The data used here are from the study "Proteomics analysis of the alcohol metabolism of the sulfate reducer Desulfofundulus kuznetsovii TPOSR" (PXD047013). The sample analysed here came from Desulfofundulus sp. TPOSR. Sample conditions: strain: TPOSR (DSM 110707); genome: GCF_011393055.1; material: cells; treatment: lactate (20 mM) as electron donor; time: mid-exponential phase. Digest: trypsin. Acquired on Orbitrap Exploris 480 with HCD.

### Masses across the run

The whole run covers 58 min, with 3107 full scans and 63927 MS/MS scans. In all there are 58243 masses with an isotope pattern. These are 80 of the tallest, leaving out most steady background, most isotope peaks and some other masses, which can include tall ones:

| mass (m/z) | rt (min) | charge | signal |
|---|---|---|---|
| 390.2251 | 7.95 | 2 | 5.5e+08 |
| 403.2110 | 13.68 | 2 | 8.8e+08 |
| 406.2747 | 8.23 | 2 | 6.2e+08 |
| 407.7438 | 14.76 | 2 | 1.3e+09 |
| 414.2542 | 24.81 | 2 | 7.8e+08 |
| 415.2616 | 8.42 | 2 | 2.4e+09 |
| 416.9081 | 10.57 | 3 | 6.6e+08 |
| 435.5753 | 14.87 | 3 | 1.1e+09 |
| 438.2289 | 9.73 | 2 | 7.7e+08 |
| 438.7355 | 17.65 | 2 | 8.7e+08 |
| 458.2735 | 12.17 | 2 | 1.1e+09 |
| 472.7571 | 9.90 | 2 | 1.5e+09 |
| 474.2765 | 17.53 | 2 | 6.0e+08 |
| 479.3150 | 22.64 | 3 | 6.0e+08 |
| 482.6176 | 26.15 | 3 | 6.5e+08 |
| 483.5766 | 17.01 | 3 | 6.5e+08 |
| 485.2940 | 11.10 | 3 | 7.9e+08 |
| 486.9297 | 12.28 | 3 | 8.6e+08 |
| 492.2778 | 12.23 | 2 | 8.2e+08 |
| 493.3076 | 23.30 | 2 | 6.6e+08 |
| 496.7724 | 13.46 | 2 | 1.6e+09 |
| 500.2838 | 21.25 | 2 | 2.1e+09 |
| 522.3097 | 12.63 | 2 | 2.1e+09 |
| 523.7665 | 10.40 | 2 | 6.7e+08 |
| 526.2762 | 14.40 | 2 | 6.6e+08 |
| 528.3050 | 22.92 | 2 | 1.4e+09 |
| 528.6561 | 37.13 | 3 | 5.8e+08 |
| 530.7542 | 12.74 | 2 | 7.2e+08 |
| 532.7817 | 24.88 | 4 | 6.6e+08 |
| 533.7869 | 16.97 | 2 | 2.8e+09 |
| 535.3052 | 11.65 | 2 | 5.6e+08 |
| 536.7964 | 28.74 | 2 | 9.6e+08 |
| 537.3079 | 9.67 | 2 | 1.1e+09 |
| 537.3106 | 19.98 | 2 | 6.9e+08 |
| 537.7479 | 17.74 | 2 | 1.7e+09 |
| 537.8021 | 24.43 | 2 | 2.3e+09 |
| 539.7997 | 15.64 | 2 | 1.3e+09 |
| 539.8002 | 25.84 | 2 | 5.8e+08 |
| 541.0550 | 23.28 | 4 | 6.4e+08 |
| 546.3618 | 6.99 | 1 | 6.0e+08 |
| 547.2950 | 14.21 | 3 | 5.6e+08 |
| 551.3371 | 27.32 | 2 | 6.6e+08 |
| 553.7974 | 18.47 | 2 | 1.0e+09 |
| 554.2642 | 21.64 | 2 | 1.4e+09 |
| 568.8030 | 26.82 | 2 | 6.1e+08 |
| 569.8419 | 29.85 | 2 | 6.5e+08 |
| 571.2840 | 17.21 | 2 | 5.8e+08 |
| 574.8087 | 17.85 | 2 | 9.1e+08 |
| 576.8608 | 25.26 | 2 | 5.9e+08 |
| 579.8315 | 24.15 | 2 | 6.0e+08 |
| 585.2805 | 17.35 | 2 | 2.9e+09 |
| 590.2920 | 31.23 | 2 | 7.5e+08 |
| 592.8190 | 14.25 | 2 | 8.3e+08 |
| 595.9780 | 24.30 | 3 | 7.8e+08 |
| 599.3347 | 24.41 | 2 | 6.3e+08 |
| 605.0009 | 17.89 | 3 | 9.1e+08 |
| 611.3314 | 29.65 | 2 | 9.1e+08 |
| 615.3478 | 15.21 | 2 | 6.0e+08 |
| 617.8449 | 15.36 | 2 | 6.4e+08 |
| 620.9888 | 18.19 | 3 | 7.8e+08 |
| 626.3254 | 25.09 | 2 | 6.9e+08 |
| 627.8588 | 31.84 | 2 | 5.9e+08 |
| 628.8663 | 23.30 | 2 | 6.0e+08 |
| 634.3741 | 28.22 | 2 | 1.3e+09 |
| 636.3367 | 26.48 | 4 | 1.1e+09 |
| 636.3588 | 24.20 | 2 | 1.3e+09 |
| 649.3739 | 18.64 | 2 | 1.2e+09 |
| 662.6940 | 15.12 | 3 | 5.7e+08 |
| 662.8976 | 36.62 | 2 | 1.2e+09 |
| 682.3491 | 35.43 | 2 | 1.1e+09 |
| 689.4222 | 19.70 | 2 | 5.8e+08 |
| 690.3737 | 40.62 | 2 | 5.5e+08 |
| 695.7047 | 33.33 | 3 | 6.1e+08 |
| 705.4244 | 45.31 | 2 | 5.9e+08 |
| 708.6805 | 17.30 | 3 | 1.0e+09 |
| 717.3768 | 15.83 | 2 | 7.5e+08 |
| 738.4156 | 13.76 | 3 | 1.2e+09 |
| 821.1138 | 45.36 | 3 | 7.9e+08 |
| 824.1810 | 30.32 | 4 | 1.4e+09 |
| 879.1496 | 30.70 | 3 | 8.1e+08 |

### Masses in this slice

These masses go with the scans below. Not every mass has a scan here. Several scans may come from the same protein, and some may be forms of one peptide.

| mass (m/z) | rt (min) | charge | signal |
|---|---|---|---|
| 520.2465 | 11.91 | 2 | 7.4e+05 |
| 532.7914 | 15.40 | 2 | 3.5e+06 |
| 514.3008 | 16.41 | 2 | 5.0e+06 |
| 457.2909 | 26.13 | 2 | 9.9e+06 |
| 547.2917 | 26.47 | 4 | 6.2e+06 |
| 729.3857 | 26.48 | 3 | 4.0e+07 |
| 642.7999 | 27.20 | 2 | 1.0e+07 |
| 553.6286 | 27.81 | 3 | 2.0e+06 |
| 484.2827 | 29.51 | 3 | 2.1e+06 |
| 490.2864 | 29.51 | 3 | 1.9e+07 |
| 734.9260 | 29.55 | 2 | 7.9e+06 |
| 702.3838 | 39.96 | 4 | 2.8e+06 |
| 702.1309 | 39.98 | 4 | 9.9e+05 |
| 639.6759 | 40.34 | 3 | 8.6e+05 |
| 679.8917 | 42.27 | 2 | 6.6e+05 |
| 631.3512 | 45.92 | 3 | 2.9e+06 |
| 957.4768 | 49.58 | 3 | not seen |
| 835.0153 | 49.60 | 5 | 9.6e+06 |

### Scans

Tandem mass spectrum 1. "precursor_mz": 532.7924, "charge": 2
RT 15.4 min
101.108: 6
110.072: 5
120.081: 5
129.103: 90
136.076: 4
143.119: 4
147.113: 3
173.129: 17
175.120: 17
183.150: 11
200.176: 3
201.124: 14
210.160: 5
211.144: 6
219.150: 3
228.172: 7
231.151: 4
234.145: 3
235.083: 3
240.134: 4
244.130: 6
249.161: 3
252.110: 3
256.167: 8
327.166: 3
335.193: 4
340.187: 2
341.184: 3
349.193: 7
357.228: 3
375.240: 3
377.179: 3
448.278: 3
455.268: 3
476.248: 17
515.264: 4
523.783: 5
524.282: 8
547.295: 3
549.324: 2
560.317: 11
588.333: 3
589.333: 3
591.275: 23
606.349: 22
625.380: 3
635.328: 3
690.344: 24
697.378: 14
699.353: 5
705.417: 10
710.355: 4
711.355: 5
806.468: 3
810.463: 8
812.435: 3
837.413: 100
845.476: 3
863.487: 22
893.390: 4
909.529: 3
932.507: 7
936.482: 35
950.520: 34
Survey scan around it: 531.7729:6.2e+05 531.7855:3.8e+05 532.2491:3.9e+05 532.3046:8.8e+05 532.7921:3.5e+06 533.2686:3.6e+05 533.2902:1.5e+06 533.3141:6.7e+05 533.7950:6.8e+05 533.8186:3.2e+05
Labelled peaks:
175.120	y1+
377.179	y3+
476.248	y4+
591.275	y5+
690.344	y6+
837.413	y7+
936.482	y8+
228.172	b2+
375.240	b3+
589.333	b5+
210.160	b2-H2O+
211.144	b2-NH3+
357.228	b3-H2O+
101.108	a1+
200.176	a2+
523.783	p-H2O++
524.282	p-NH3++
120.081	imm F
Leading candidate: KVFVDVSDR
Est. probability: 0.99
Source protein: ATP-dependent 6-phosphofructokinase (pfkA, A0A1M6DFJ2, Desulfofundulus thermosubterraneus)
Likely co-fragmented peptide: ISGTVGTLTSK/2 at m/z 532.31, with y1+ 147.113, b2+ 201.124, y2+ 234.145, y3+ 335.193, y4+ 448.278, y5+ 549.324, y6+ 606.349, y7+ 705.417, y8+ 806.468, y9+ 863.487, y10+ 950.520

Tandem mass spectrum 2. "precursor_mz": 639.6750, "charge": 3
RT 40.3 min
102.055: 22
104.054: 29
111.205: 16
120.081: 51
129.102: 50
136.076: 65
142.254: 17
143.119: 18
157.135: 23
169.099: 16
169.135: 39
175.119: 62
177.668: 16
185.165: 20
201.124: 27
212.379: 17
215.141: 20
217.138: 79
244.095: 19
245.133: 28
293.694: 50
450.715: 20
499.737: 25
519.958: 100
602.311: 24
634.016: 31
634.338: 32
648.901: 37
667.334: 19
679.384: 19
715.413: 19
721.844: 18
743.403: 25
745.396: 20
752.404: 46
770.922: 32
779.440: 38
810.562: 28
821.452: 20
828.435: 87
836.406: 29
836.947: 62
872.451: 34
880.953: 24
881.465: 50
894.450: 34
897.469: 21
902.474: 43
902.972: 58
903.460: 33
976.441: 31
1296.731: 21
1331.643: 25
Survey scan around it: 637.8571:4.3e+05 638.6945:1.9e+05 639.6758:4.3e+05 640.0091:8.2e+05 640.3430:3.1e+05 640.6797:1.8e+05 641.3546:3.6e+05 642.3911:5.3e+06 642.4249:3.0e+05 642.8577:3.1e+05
Labelled peaks:
175.119	y1+
293.694	y5++
715.413	y6+
679.384	y11++
779.440	y13++
519.958	y13+++
836.947	y14++
902.474	y15++
245.133	b2+
976.441	b8+
1331.643	b11+
770.922	y13-NH3++
828.435	y14-NH3++
217.138	a2+
102.055	imm E
104.054	imm M
902.972	y15++ M+1
Leading candidate: LMDEAERMILELAARR
Est. probability: 0.99
Source protein: Replicative DNA helicase (SAMN02745219_00818, A0A1M6D4N8, Desulfofundulus thermosubterraneus)

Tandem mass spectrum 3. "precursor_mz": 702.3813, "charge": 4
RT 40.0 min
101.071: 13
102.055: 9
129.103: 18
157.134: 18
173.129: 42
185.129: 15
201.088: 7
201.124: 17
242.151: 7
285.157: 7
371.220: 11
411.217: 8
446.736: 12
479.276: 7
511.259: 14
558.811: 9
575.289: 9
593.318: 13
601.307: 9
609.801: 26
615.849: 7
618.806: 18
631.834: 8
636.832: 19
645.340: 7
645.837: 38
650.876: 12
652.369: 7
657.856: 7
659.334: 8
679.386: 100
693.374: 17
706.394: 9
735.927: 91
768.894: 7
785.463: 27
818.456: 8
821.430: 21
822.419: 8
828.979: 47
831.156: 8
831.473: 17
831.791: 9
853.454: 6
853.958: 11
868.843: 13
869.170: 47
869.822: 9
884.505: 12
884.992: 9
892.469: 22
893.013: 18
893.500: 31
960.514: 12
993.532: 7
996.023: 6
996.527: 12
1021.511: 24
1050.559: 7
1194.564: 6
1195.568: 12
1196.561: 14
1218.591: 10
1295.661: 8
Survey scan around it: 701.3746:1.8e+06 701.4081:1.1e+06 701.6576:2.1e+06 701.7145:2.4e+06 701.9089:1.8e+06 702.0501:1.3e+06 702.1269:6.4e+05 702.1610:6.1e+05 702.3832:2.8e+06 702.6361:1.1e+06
Labelled peaks:
371.220	y6++
558.811	y9++
650.876	y11++
679.386	y12++
735.927	y13++
785.463	y14++
828.979	y15++
893.013	y16++
1050.559	y19++
479.276	b4+
593.318	b5+
821.430	b7+
411.217	b7++
892.469	b8+
446.736	b8++
1021.511	b9+
511.259	b9++
575.289	b10++
618.806	b11++
1218.591	b11-H2O+
609.801	b11-H2O++
659.334	b12-H2O++
157.134	internal AL-CO
185.129	internal AL
201.088	internal AE
242.151	internal LGA
101.071	imm Q
102.055	imm E
Leading candidate: RPPQNIDAEQSVLGALFLDREAIPR via the M+1 peak
Est. probability: 0.99
Source protein: Replicative DNA helicase (SAMN02745219_00818, A0A1M6D4N8, Desulfofundulus thermosubterraneus)

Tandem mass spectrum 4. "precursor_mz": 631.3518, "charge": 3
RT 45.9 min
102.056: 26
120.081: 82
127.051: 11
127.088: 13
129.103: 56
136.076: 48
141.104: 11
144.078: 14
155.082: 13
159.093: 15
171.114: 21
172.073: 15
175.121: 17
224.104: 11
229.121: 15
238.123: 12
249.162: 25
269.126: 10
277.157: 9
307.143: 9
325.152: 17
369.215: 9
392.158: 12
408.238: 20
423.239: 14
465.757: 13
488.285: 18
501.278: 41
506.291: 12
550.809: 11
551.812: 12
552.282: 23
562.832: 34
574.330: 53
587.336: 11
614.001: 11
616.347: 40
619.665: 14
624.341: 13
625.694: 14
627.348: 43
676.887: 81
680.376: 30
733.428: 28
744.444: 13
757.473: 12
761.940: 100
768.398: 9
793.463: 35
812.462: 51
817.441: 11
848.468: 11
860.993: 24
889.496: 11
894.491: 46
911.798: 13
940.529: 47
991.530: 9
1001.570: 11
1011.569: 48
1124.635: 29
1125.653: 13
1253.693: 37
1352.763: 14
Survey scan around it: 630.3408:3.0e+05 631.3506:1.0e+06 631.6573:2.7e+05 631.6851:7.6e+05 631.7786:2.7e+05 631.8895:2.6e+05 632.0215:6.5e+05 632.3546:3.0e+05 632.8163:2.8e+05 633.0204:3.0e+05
Labelled peaks:
175.121	y1+
423.239	y3+
552.282	y4+
680.376	y5+
793.463	y6+
940.529	y7+
1011.569	y8+
506.291	y8++
562.832	y9++
1253.693	y10+
627.348	y10++
1352.763	y11+
676.887	y11++
733.428	y12++
761.940	y13++
812.462	y14++
860.993	y15++
574.330	y15+++
889.496	y16++
172.073	b2+
269.126	b3+
768.398	b8+
144.078	a2+
127.088	internal GP-CO
155.082	internal GP
171.114	internal GL
229.121	internal VE
369.215	internal PTGL
102.056	imm E
120.081	imm F
Leading candidate: NGPTGLVELAFLKEFTR
Est. probability: 0.99
Source protein: Replicative DNA helicase (SAMN02745219_00818, A0A1M6D4N8, Desulfofundulus thermosubterraneus)

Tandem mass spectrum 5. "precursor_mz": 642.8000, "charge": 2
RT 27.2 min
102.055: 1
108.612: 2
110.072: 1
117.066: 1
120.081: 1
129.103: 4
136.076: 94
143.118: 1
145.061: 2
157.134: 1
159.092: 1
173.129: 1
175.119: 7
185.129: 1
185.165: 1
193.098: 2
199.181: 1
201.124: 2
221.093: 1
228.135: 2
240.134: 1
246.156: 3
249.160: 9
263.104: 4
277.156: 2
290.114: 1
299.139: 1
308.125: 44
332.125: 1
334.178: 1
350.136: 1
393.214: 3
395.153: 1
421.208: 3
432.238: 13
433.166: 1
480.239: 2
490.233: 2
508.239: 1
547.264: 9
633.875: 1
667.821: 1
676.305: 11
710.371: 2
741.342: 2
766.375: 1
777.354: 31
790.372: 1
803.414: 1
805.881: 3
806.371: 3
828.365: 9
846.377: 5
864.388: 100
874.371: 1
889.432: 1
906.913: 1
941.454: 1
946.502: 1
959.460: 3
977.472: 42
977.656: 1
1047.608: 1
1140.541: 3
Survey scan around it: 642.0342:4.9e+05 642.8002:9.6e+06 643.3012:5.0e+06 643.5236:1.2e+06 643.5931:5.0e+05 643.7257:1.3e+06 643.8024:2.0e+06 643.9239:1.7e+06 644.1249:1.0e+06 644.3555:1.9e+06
Labelled peaks:
175.119	y1+
246.156	y2+
432.238	y3+
547.264	y4+
676.305	y5+
777.354	y6+
864.388	y7+
977.472	y8+
1140.541	y9+
145.061	b2+
308.125	b3+
421.208	b4+
508.239	b5+
846.377	y7-H2O+
959.460	y8-H2O+
290.114	b3-H2O+
490.233	b5-H2O+
117.066	a2+
393.214	a4+
173.129	internal LS-CO
193.098	internal GY-CO
201.124	internal LS
221.093	internal GY
249.160	internal YL-CO
277.156	internal YL
334.178	internal GYL
102.055	imm E
136.076	imm Y
159.092	imm W
Leading candidate: SGYLSTEDWAR
Est. probability: 0.99
Source protein: Replicative DNA helicase (SAMN02745219_00818, A0A1M6D4N8, Desulfofundulus thermosubterraneus)

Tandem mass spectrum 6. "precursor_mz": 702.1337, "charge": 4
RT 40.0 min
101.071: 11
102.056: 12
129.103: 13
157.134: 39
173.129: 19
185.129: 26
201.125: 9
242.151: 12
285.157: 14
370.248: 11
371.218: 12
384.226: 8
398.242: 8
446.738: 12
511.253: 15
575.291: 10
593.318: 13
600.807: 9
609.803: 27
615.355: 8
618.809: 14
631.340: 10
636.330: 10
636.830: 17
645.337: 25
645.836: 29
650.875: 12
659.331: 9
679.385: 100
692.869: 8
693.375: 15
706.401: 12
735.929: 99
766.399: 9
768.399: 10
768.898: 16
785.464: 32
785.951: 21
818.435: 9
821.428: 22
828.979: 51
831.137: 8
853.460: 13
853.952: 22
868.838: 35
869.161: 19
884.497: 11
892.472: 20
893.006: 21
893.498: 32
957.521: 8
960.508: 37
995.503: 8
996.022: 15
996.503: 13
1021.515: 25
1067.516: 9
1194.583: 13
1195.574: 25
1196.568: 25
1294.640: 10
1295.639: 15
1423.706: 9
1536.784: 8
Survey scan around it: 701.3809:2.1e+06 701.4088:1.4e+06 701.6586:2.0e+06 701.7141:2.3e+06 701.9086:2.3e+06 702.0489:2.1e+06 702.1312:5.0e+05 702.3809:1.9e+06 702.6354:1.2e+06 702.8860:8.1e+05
Labelled peaks:
371.218	y6++
615.355	y10++
650.875	y11++
679.385	y12++
735.929	y13++
785.464	y14++
828.979	y15++
893.006	y16++
957.521	y17++
593.318	b5+
706.401	b6+
821.428	b7+
892.472	b8+
446.738	b8++
1021.515	b9+
511.253	b9++
575.291	b10++
618.809	b11++
884.497	y16-NH3++
609.803	b11-H2O++
659.331	b12-H2O++
157.134	internal AL-CO
185.129	internal AL
242.151	internal LGA
101.071	imm Q
102.056	imm E
Leading candidate: RPPQNIDAEQSVLGALFLDREAIPR
Est. probability: 0.99
Source protein: Replicative DNA helicase (SAMN02745219_00818, A0A1M6D4N8, Desulfofundulus thermosubterraneus)

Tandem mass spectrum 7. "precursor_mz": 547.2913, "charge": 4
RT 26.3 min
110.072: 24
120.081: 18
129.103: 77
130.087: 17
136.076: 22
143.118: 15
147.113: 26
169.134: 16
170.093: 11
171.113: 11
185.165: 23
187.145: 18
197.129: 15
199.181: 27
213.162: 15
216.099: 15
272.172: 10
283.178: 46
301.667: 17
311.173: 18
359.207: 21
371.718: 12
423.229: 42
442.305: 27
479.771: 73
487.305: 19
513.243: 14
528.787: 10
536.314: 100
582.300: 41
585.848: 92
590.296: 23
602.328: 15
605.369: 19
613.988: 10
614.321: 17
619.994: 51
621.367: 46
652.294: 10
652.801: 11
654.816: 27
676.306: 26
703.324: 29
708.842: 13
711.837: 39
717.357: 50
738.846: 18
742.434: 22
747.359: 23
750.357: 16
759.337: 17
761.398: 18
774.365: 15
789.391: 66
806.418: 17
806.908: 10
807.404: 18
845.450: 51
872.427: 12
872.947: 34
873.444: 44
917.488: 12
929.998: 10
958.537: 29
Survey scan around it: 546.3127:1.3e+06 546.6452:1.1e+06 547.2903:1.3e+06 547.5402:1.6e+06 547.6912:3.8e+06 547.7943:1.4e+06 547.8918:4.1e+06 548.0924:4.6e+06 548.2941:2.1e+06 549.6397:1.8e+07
Labelled peaks:
147.113	y1+
442.305	y4+
605.369	y5+
742.434	y6+
371.718	y6++
872.947	y15++
582.300	y15+++
619.994	y16+++
216.099	b3+
129.103	y1-H2O+
130.087	y1-NH3+
311.173	b4-H2O+
110.072	imm H
120.081	imm F
136.076	imm Y
873.444	y15++ M+1
Leading candidate: GGTILGTTNRDNPFHYPVVK
Est. probability: 0.90
Source protein: ATP-dependent 6-phosphofructokinase (pfkA, A0A1M6DFJ2, Desulfofundulus thermosubterraneus)
Likely co-fragmented peptide: RPDGSYIKFDENAAVIIKDDKSPR/5 at m/z 547.69, with y2+ 272.172, y3+ 359.207, y4+ 487.305, b5+ 513.243, y5+ 602.328, b6+ 676.306, y6+ 717.357, b7+ 789.391, y7+ 845.450, b8+ 917.488, y8+ 958.537

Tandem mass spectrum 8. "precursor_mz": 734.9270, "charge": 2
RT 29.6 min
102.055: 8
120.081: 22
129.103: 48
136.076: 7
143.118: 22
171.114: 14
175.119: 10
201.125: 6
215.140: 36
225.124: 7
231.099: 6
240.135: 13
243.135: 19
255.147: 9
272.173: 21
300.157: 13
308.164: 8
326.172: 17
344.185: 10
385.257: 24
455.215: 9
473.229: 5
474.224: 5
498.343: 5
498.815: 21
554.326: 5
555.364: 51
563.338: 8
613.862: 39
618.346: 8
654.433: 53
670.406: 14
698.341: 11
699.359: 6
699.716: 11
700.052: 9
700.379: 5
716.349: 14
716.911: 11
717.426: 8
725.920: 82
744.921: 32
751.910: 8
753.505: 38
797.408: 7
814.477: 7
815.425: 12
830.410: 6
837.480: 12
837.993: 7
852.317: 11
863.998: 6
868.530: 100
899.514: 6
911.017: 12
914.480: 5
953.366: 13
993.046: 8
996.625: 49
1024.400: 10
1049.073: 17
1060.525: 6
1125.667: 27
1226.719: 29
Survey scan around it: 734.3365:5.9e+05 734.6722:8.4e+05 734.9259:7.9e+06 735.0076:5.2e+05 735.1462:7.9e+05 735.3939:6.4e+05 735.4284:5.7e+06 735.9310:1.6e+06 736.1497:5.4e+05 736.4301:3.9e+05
Labelled peaks:
175.119	y1+
272.173	y2+
385.257	y3+
498.343	y4+
555.364	y5+
654.433	y6+
753.505	y7+
868.530	y8+
996.625	y9+
498.815	y9++
1125.667	y10+
563.338	y10++
1226.719	y11+
613.862	y11++
670.406	y12++
243.135	b2+
344.185	b3+
473.229	b4+
716.349	b6+
815.425	b7+
914.480	b8+
255.147	y2-NH3+
554.326	y10-H2O++
225.124	b2-H2O+
326.172	b3-H2O+
455.215	b4-H2O+
698.341	b6-H2O+
797.408	b7-H2O+
102.055	a1+
215.140	a2+
725.920	p-H2O++
143.118	internal GI-CO
171.114	internal GI
231.099	internal TE
474.224	internal TEKD
Leading candidate: ELTEKDVVGILPR
Est. probability: 0.99
Source protein: ATP-dependent 6-phosphofructokinase (pfkA, A0A1M6DFJ2, Desulfofundulus thermosubterraneus)

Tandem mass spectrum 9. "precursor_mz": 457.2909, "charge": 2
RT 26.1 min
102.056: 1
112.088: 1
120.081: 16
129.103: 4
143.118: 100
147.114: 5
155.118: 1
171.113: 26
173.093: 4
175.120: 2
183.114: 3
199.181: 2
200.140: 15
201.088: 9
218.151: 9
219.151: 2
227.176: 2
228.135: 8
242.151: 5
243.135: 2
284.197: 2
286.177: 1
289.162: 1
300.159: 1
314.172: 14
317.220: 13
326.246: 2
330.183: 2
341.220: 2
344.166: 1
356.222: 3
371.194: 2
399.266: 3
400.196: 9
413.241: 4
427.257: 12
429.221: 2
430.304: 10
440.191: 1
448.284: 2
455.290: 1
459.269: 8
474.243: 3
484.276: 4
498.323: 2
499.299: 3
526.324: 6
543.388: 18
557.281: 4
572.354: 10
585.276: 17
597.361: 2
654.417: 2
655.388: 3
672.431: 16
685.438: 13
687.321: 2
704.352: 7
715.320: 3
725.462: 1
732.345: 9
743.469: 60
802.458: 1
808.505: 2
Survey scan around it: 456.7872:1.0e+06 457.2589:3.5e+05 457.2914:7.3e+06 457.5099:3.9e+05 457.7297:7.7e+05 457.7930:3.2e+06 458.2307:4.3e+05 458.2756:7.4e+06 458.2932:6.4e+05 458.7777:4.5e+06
Labelled peaks:
147.114	y1+
218.151	y2+
317.220	y3+
430.304	y4+
543.388	y5+
672.431	y6+
743.469	y7+
171.113	b2+
242.151	b3+
371.194	b4+
484.276	b5+
597.361	b6+
129.103	y1-H2O+
200.140	y2-H2O+
654.417	y6-H2O+
725.462	y7-H2O+
143.118	a2+
448.284	p-H2O++
173.093	internal AE-CO
199.181	internal II-CO
201.088	internal AE
227.176	internal II
243.135	internal EI
284.197	internal IVA
314.172	internal IAE
326.246	internal IIV
356.222	internal EII
427.257	internal IAEI
455.290	internal EIIV
102.056	imm E
Leading candidate: GIAEIIVAK
Est. probability: 0.99
Source protein: Replicative DNA helicase (SAMN02745219_00818, A0A1M6D4N8, Desulfofundulus thermosubterraneus)

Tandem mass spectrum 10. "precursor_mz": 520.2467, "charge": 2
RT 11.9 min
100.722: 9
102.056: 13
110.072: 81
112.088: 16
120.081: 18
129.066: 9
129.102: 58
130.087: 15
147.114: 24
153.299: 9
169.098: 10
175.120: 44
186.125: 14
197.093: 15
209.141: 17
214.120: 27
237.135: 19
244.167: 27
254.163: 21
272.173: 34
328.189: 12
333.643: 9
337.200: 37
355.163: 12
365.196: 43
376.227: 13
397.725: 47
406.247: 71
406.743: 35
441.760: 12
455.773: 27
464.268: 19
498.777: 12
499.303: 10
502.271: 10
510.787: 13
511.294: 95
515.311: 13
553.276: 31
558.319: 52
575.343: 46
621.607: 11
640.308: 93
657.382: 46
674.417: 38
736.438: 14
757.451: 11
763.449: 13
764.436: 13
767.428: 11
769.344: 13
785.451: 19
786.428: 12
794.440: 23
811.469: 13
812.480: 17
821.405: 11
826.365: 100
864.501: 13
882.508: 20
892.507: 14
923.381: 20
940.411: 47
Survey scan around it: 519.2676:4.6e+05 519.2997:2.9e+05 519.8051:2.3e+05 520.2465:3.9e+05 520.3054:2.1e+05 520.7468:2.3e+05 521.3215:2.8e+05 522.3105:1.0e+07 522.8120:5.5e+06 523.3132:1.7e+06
Labelled peaks:
175.120	y1+
553.276	y5+
640.308	y6+
769.344	y7+
826.365	y8+
940.411	y9+
214.120	b2+
923.381	y9-NH3+
197.093	b2-NH3+
186.125	a2+
102.056	imm E
112.088	imm R-NH3
120.081	imm F
Leading candidate: VNGESFSSGR
Est. probability: 0.99
Source protein: DUF4350 domain-containing protein (SAMN02745219_00205, A0A1M6AN28, Desulfofundulus thermosubterraneus)

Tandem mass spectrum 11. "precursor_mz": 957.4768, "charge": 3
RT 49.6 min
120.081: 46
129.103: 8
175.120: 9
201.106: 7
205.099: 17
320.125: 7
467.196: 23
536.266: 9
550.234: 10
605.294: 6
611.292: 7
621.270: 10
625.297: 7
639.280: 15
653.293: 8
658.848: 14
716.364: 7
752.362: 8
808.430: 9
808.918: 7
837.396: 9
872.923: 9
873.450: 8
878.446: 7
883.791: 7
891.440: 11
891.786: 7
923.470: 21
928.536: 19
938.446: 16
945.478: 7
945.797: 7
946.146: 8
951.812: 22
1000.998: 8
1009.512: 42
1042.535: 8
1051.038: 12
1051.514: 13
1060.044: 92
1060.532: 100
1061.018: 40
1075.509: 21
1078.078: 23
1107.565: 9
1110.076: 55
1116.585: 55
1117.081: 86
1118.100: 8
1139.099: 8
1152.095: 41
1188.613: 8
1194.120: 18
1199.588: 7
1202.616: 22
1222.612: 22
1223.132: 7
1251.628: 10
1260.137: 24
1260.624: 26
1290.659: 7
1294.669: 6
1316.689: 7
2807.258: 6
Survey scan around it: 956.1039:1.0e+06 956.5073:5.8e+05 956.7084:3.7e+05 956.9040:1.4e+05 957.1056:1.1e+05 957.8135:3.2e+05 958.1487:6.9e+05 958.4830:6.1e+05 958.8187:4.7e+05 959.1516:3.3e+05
Labelled peaks:
175.120	y1+
536.266	y4+
837.396	y7+
938.446	y8+
1075.509	y9+
1316.689	y11+
658.848	y11++
716.364	y12++
808.430	y14++
923.470	y16++
1009.512	y18++
1060.044	y19++
1116.585	y20++
1152.095	y21++
1202.616	y22++
1260.137	y23++
205.099	b2+
467.196	b4+
639.280	b6+
752.362	b7+
1000.998	y18-NH3++
1051.038	y19-H2O++
1051.514	y19-NH3++
1107.565	y20-H2O++
1194.120	y22-NH3++
1251.628	y23-NH3++
550.234	b5-H2O+
621.270	b6-H2O+
951.812	p-NH3+++
320.125	internal GFD
120.081	imm F
1117.081	y20++ M+1
Leading candidate: FGFDTALTTATEALDKLHTTAESHHR
Est. probability: 0.99
Source protein: ATP-dependent 6-phosphofructokinase (pfkA, A0A1M6DFJ2, Desulfofundulus thermosubterraneus)

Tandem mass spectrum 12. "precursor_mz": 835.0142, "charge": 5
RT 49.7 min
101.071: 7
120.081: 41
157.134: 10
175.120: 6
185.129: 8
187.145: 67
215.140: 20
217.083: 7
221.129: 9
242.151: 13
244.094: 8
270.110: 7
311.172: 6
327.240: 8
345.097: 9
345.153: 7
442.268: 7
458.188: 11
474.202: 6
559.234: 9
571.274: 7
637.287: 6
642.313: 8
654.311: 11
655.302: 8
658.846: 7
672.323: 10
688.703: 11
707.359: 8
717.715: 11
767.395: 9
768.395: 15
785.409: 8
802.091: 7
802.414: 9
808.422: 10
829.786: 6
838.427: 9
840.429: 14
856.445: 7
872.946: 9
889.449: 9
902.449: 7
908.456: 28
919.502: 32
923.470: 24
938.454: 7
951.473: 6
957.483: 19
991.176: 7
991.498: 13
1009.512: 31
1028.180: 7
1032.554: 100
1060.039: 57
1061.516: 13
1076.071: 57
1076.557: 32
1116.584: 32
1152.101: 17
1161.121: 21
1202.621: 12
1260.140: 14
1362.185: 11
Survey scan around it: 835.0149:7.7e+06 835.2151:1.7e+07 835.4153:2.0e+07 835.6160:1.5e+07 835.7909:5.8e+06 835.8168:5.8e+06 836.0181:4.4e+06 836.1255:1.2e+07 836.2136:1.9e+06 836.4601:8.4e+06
Relative to scan 11, this peptide measures about 1300.63 Da heavier. Shared peaks include scan 11's y14++, y16++, y18++, y19++, y20++, y21++, y22++ and y23++.
Labelled peaks:
175.120	y1+
938.454	y8+
658.846	y11++
808.422	y14++
872.946	y15++
923.470	y16++
1009.512	y18++
1060.039	y19++
1116.584	y20++
1152.101	y21++
768.395	y21+++
1202.621	y22++
802.091	y22+++
1260.140	y23++
840.429	y23+++
889.449	y24+++
1362.185	y25++
908.456	y25+++
991.176	y27+++
215.140	b2+
559.234	b5+
672.323	b6+
785.409	b7+
856.445	b8+
957.483	b9+
707.359	y12-H2O++
654.311	b6-H2O+
655.302	b6-NH3+
767.395	b7-H2O+
838.427	b8-H2O+
187.145	a2+
157.134	internal LA-CO
185.129	internal LA
217.083	internal TD
244.094	internal DQ
458.188	internal IDND
101.071	imm Q
120.081	imm F
Leading candidate: TIDNDLLATDQTFGFDTALTTATEALDKLHTTAESHHR
Est. probability: 0.99
Source protein: ATP-dependent 6-phosphofructokinase (pfkA, A0A1M6DFJ2, Desulfofundulus thermosubterraneus)

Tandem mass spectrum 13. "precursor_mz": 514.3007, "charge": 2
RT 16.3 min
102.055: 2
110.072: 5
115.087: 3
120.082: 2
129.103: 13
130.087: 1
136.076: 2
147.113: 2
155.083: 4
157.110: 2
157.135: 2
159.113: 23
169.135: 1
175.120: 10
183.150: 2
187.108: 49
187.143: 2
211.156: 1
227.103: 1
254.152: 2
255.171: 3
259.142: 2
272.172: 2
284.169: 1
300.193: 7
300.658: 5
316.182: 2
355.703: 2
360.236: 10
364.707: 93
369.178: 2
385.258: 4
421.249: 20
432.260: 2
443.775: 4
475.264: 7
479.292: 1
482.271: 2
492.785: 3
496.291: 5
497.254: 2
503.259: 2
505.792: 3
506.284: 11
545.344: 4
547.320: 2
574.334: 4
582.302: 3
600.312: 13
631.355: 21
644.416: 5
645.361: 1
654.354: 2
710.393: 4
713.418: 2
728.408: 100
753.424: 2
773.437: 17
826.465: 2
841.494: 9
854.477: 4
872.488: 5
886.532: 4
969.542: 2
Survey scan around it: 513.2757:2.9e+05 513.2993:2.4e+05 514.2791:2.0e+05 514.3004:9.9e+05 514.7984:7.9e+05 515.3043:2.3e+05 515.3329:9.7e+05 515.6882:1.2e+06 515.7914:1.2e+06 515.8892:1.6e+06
Labelled peaks:
175.120	y1+
432.260	y3+
631.355	y6+
316.182	y6++
728.408	y7+
364.707	y7++
841.494	y8+
421.249	y8++
187.108	b2+
300.193	b3+
157.110	y1-H2O+
710.393	y7-H2O+
355.703	y7-H2O++
159.113	a2+
505.792	p-NH3++
102.055	imm E
Leading candidate: VSLPAGAEKR
Est. probability: 0.98
Source protein: DUF4350 domain-containing protein (SAMN02745219_00205, A0A1M6AN28, Desulfofundulus thermosubterraneus)

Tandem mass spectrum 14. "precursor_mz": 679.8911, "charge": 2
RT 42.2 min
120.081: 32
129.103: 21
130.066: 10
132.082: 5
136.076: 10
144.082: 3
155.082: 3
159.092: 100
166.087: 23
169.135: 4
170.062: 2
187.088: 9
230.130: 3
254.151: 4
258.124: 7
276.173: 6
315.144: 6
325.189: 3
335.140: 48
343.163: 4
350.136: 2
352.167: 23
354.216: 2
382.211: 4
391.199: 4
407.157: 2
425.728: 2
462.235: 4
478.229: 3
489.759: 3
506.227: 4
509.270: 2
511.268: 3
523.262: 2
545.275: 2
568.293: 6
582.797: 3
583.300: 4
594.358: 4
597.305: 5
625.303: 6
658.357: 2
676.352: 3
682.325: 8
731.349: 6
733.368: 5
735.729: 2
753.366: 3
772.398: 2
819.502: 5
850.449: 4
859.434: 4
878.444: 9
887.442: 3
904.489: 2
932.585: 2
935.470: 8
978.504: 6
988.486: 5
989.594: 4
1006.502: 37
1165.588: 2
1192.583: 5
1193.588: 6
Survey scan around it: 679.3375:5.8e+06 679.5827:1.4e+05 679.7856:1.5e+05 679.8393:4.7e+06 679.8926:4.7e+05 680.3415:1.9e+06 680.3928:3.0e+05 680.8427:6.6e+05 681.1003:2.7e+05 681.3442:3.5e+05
Labelled peaks:
819.502	y7+
932.585	y8+
989.594	y9+
594.358	y11++
129.103	y1-H2O+
352.167	b4-H2O+
935.470	b10-NH3+
120.081	imm F
Leading candidate: NGPTGLVELAFLK
Est. probability: 0.90
Source protein: Replicative DNA helicase (SAMN02745219_00818, A0A1M6D4N8, Desulfofundulus thermosubterraneus)

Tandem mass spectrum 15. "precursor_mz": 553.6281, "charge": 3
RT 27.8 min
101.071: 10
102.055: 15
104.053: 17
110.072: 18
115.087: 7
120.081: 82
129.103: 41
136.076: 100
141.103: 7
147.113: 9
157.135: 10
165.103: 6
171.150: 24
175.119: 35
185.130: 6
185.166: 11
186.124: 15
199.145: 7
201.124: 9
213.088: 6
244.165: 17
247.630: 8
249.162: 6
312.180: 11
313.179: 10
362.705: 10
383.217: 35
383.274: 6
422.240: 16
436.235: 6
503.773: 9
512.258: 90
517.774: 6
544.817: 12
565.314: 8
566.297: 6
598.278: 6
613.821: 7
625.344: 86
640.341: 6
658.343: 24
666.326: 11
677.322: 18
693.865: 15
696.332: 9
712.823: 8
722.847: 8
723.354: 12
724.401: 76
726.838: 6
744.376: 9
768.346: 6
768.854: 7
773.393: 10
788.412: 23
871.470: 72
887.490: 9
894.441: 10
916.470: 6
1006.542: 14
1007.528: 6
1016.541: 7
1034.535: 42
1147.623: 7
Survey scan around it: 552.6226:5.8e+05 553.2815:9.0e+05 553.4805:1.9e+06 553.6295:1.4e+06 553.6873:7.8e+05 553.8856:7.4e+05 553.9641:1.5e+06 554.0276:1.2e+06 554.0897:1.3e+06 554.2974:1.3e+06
Labelled peaks: nothing assigned
Leading candidate: unknown

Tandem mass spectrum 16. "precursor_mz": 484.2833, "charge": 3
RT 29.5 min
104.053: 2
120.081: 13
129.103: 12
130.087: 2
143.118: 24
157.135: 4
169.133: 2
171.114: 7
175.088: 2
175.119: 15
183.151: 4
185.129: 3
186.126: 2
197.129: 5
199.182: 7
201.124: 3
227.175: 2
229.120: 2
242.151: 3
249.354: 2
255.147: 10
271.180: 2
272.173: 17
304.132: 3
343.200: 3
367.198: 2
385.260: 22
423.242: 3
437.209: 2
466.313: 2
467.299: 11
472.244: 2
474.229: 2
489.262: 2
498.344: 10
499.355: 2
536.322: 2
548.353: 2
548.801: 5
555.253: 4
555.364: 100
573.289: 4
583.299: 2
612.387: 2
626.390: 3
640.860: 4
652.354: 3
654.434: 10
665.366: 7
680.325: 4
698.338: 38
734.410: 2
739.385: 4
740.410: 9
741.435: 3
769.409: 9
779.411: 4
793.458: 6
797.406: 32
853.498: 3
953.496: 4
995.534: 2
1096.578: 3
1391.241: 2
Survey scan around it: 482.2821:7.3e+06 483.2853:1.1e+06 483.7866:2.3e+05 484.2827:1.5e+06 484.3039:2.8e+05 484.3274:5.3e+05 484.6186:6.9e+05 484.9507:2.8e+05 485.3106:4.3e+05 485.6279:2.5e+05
Against scan 8, the neutral mass is about 18.01 Da lighter. The peaks in common include scan 8's y1+, y2+, y3+, y4+, y5+ and y6+. Shifted by that mass: scan 8's b6+ to 698.338, b7+ to 797.406.
Labelled peaks:
175.119	y1+
272.173	y2+
385.260	y3+
498.344	y4+
555.364	y5+
654.434	y6+
698.338	b6+
797.406	b7+
953.496	b9+
255.147	y2-NH3+
437.209	b4-H2O+
680.325	b6-H2O+
197.129	a2+
769.409	a7+
143.118	internal GI-CO
171.114	internal GI
199.182	internal IL-CO
227.175	internal IL
343.200	internal KDV
472.244	internal EKDV
Leading candidate: [Glu->pyro-Glu]-ELTEKDVVGILPR
Est. probability: 0.70
Alternatives: none of these (prob. 0.30)
Source protein: ATP-dependent 6-phosphofructokinase (pfkA, A0A1M6DFJ2, Desulfofundulus thermosubterraneus), if the peptide is right

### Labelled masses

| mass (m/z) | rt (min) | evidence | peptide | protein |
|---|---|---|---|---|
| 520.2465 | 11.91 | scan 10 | VNGESFSSGR | DUF4350 domain-containing protein (A0A1M6AN28) |
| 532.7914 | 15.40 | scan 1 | KVFVDVSDR | pfkA |
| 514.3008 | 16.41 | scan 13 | VSLPAGAEKR | DUF4350 domain-containing protein (A0A1M6AN28) |
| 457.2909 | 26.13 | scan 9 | GIAEIIVAK | Replicative DNA helicase (A0A1M6D4N8) |
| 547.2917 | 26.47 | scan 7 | GGTILGTTNRDNPFHYPVVK | pfkA |
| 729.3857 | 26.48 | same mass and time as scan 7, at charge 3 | GGTILGTTNRDNPFHYPVVK | pfkA |
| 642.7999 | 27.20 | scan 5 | SGYLSTEDWAR | Replicative DNA helicase (A0A1M6D4N8) |
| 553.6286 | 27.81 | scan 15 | unlabelled | - |
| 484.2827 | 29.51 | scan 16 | [Glu->pyro-Glu]-ELTEKDVVGILPR (uncertain) | pfkA, if the peptide is right |
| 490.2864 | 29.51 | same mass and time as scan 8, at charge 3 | ELTEKDVVGILPR | pfkA |
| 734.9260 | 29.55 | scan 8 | ELTEKDVVGILPR | pfkA |
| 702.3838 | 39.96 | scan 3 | RPPQNIDAEQSVLGALFLDREAIPR via the M+1 peak | Replicative DNA helicase (A0A1M6D4N8) |
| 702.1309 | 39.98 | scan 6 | RPPQNIDAEQSVLGALFLDREAIPR | Replicative DNA helicase (A0A1M6D4N8) |
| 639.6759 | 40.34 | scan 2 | LMDEAERMILELAARR | Replicative DNA helicase (A0A1M6D4N8) |
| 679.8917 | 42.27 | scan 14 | NGPTGLVELAFLK | Replicative DNA helicase (A0A1M6D4N8) |
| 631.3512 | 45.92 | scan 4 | NGPTGLVELAFLKEFTR | Replicative DNA helicase (A0A1M6D4N8) |
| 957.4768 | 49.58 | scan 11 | FGFDTALTTATEALDKLHTTAESHHR | pfkA |
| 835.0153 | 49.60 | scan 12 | TIDNDLLATDQTFGFDTALTTATEALDKLHTTAESHHR | pfkA |

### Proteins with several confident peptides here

- Scans 1, 7, 8, 11 and 12: 5 peptides of ATP-dependent 6-phosphofructokinase (pfkA, A0A1M6DFJ2, Desulfofundulus thermosubterraneus). These scans cover residues 58-90, 94-102 and 143-180 of its 366 residues. Scan 16 may belong here too.
- Scans 2, 3, 4, 5, 6, 9 and 14: 6 peptides of Replicative DNA helicase (SAMN02745219_00818, A0A1M6D4N8, Desulfofundulus thermosubterraneus). These scans cover residues 5-29, 135-150, 261-271, 544-552 and 555-571 of its 585 residues.
- Scans 10 and 13: 2 peptides of DUF4350 domain-containing protein (SAMN02745219_00205, A0A1M6AN28, Desulfofundulus thermosubterraneus). These scans cover residues 179-188 and 908-917 of its 933 residues.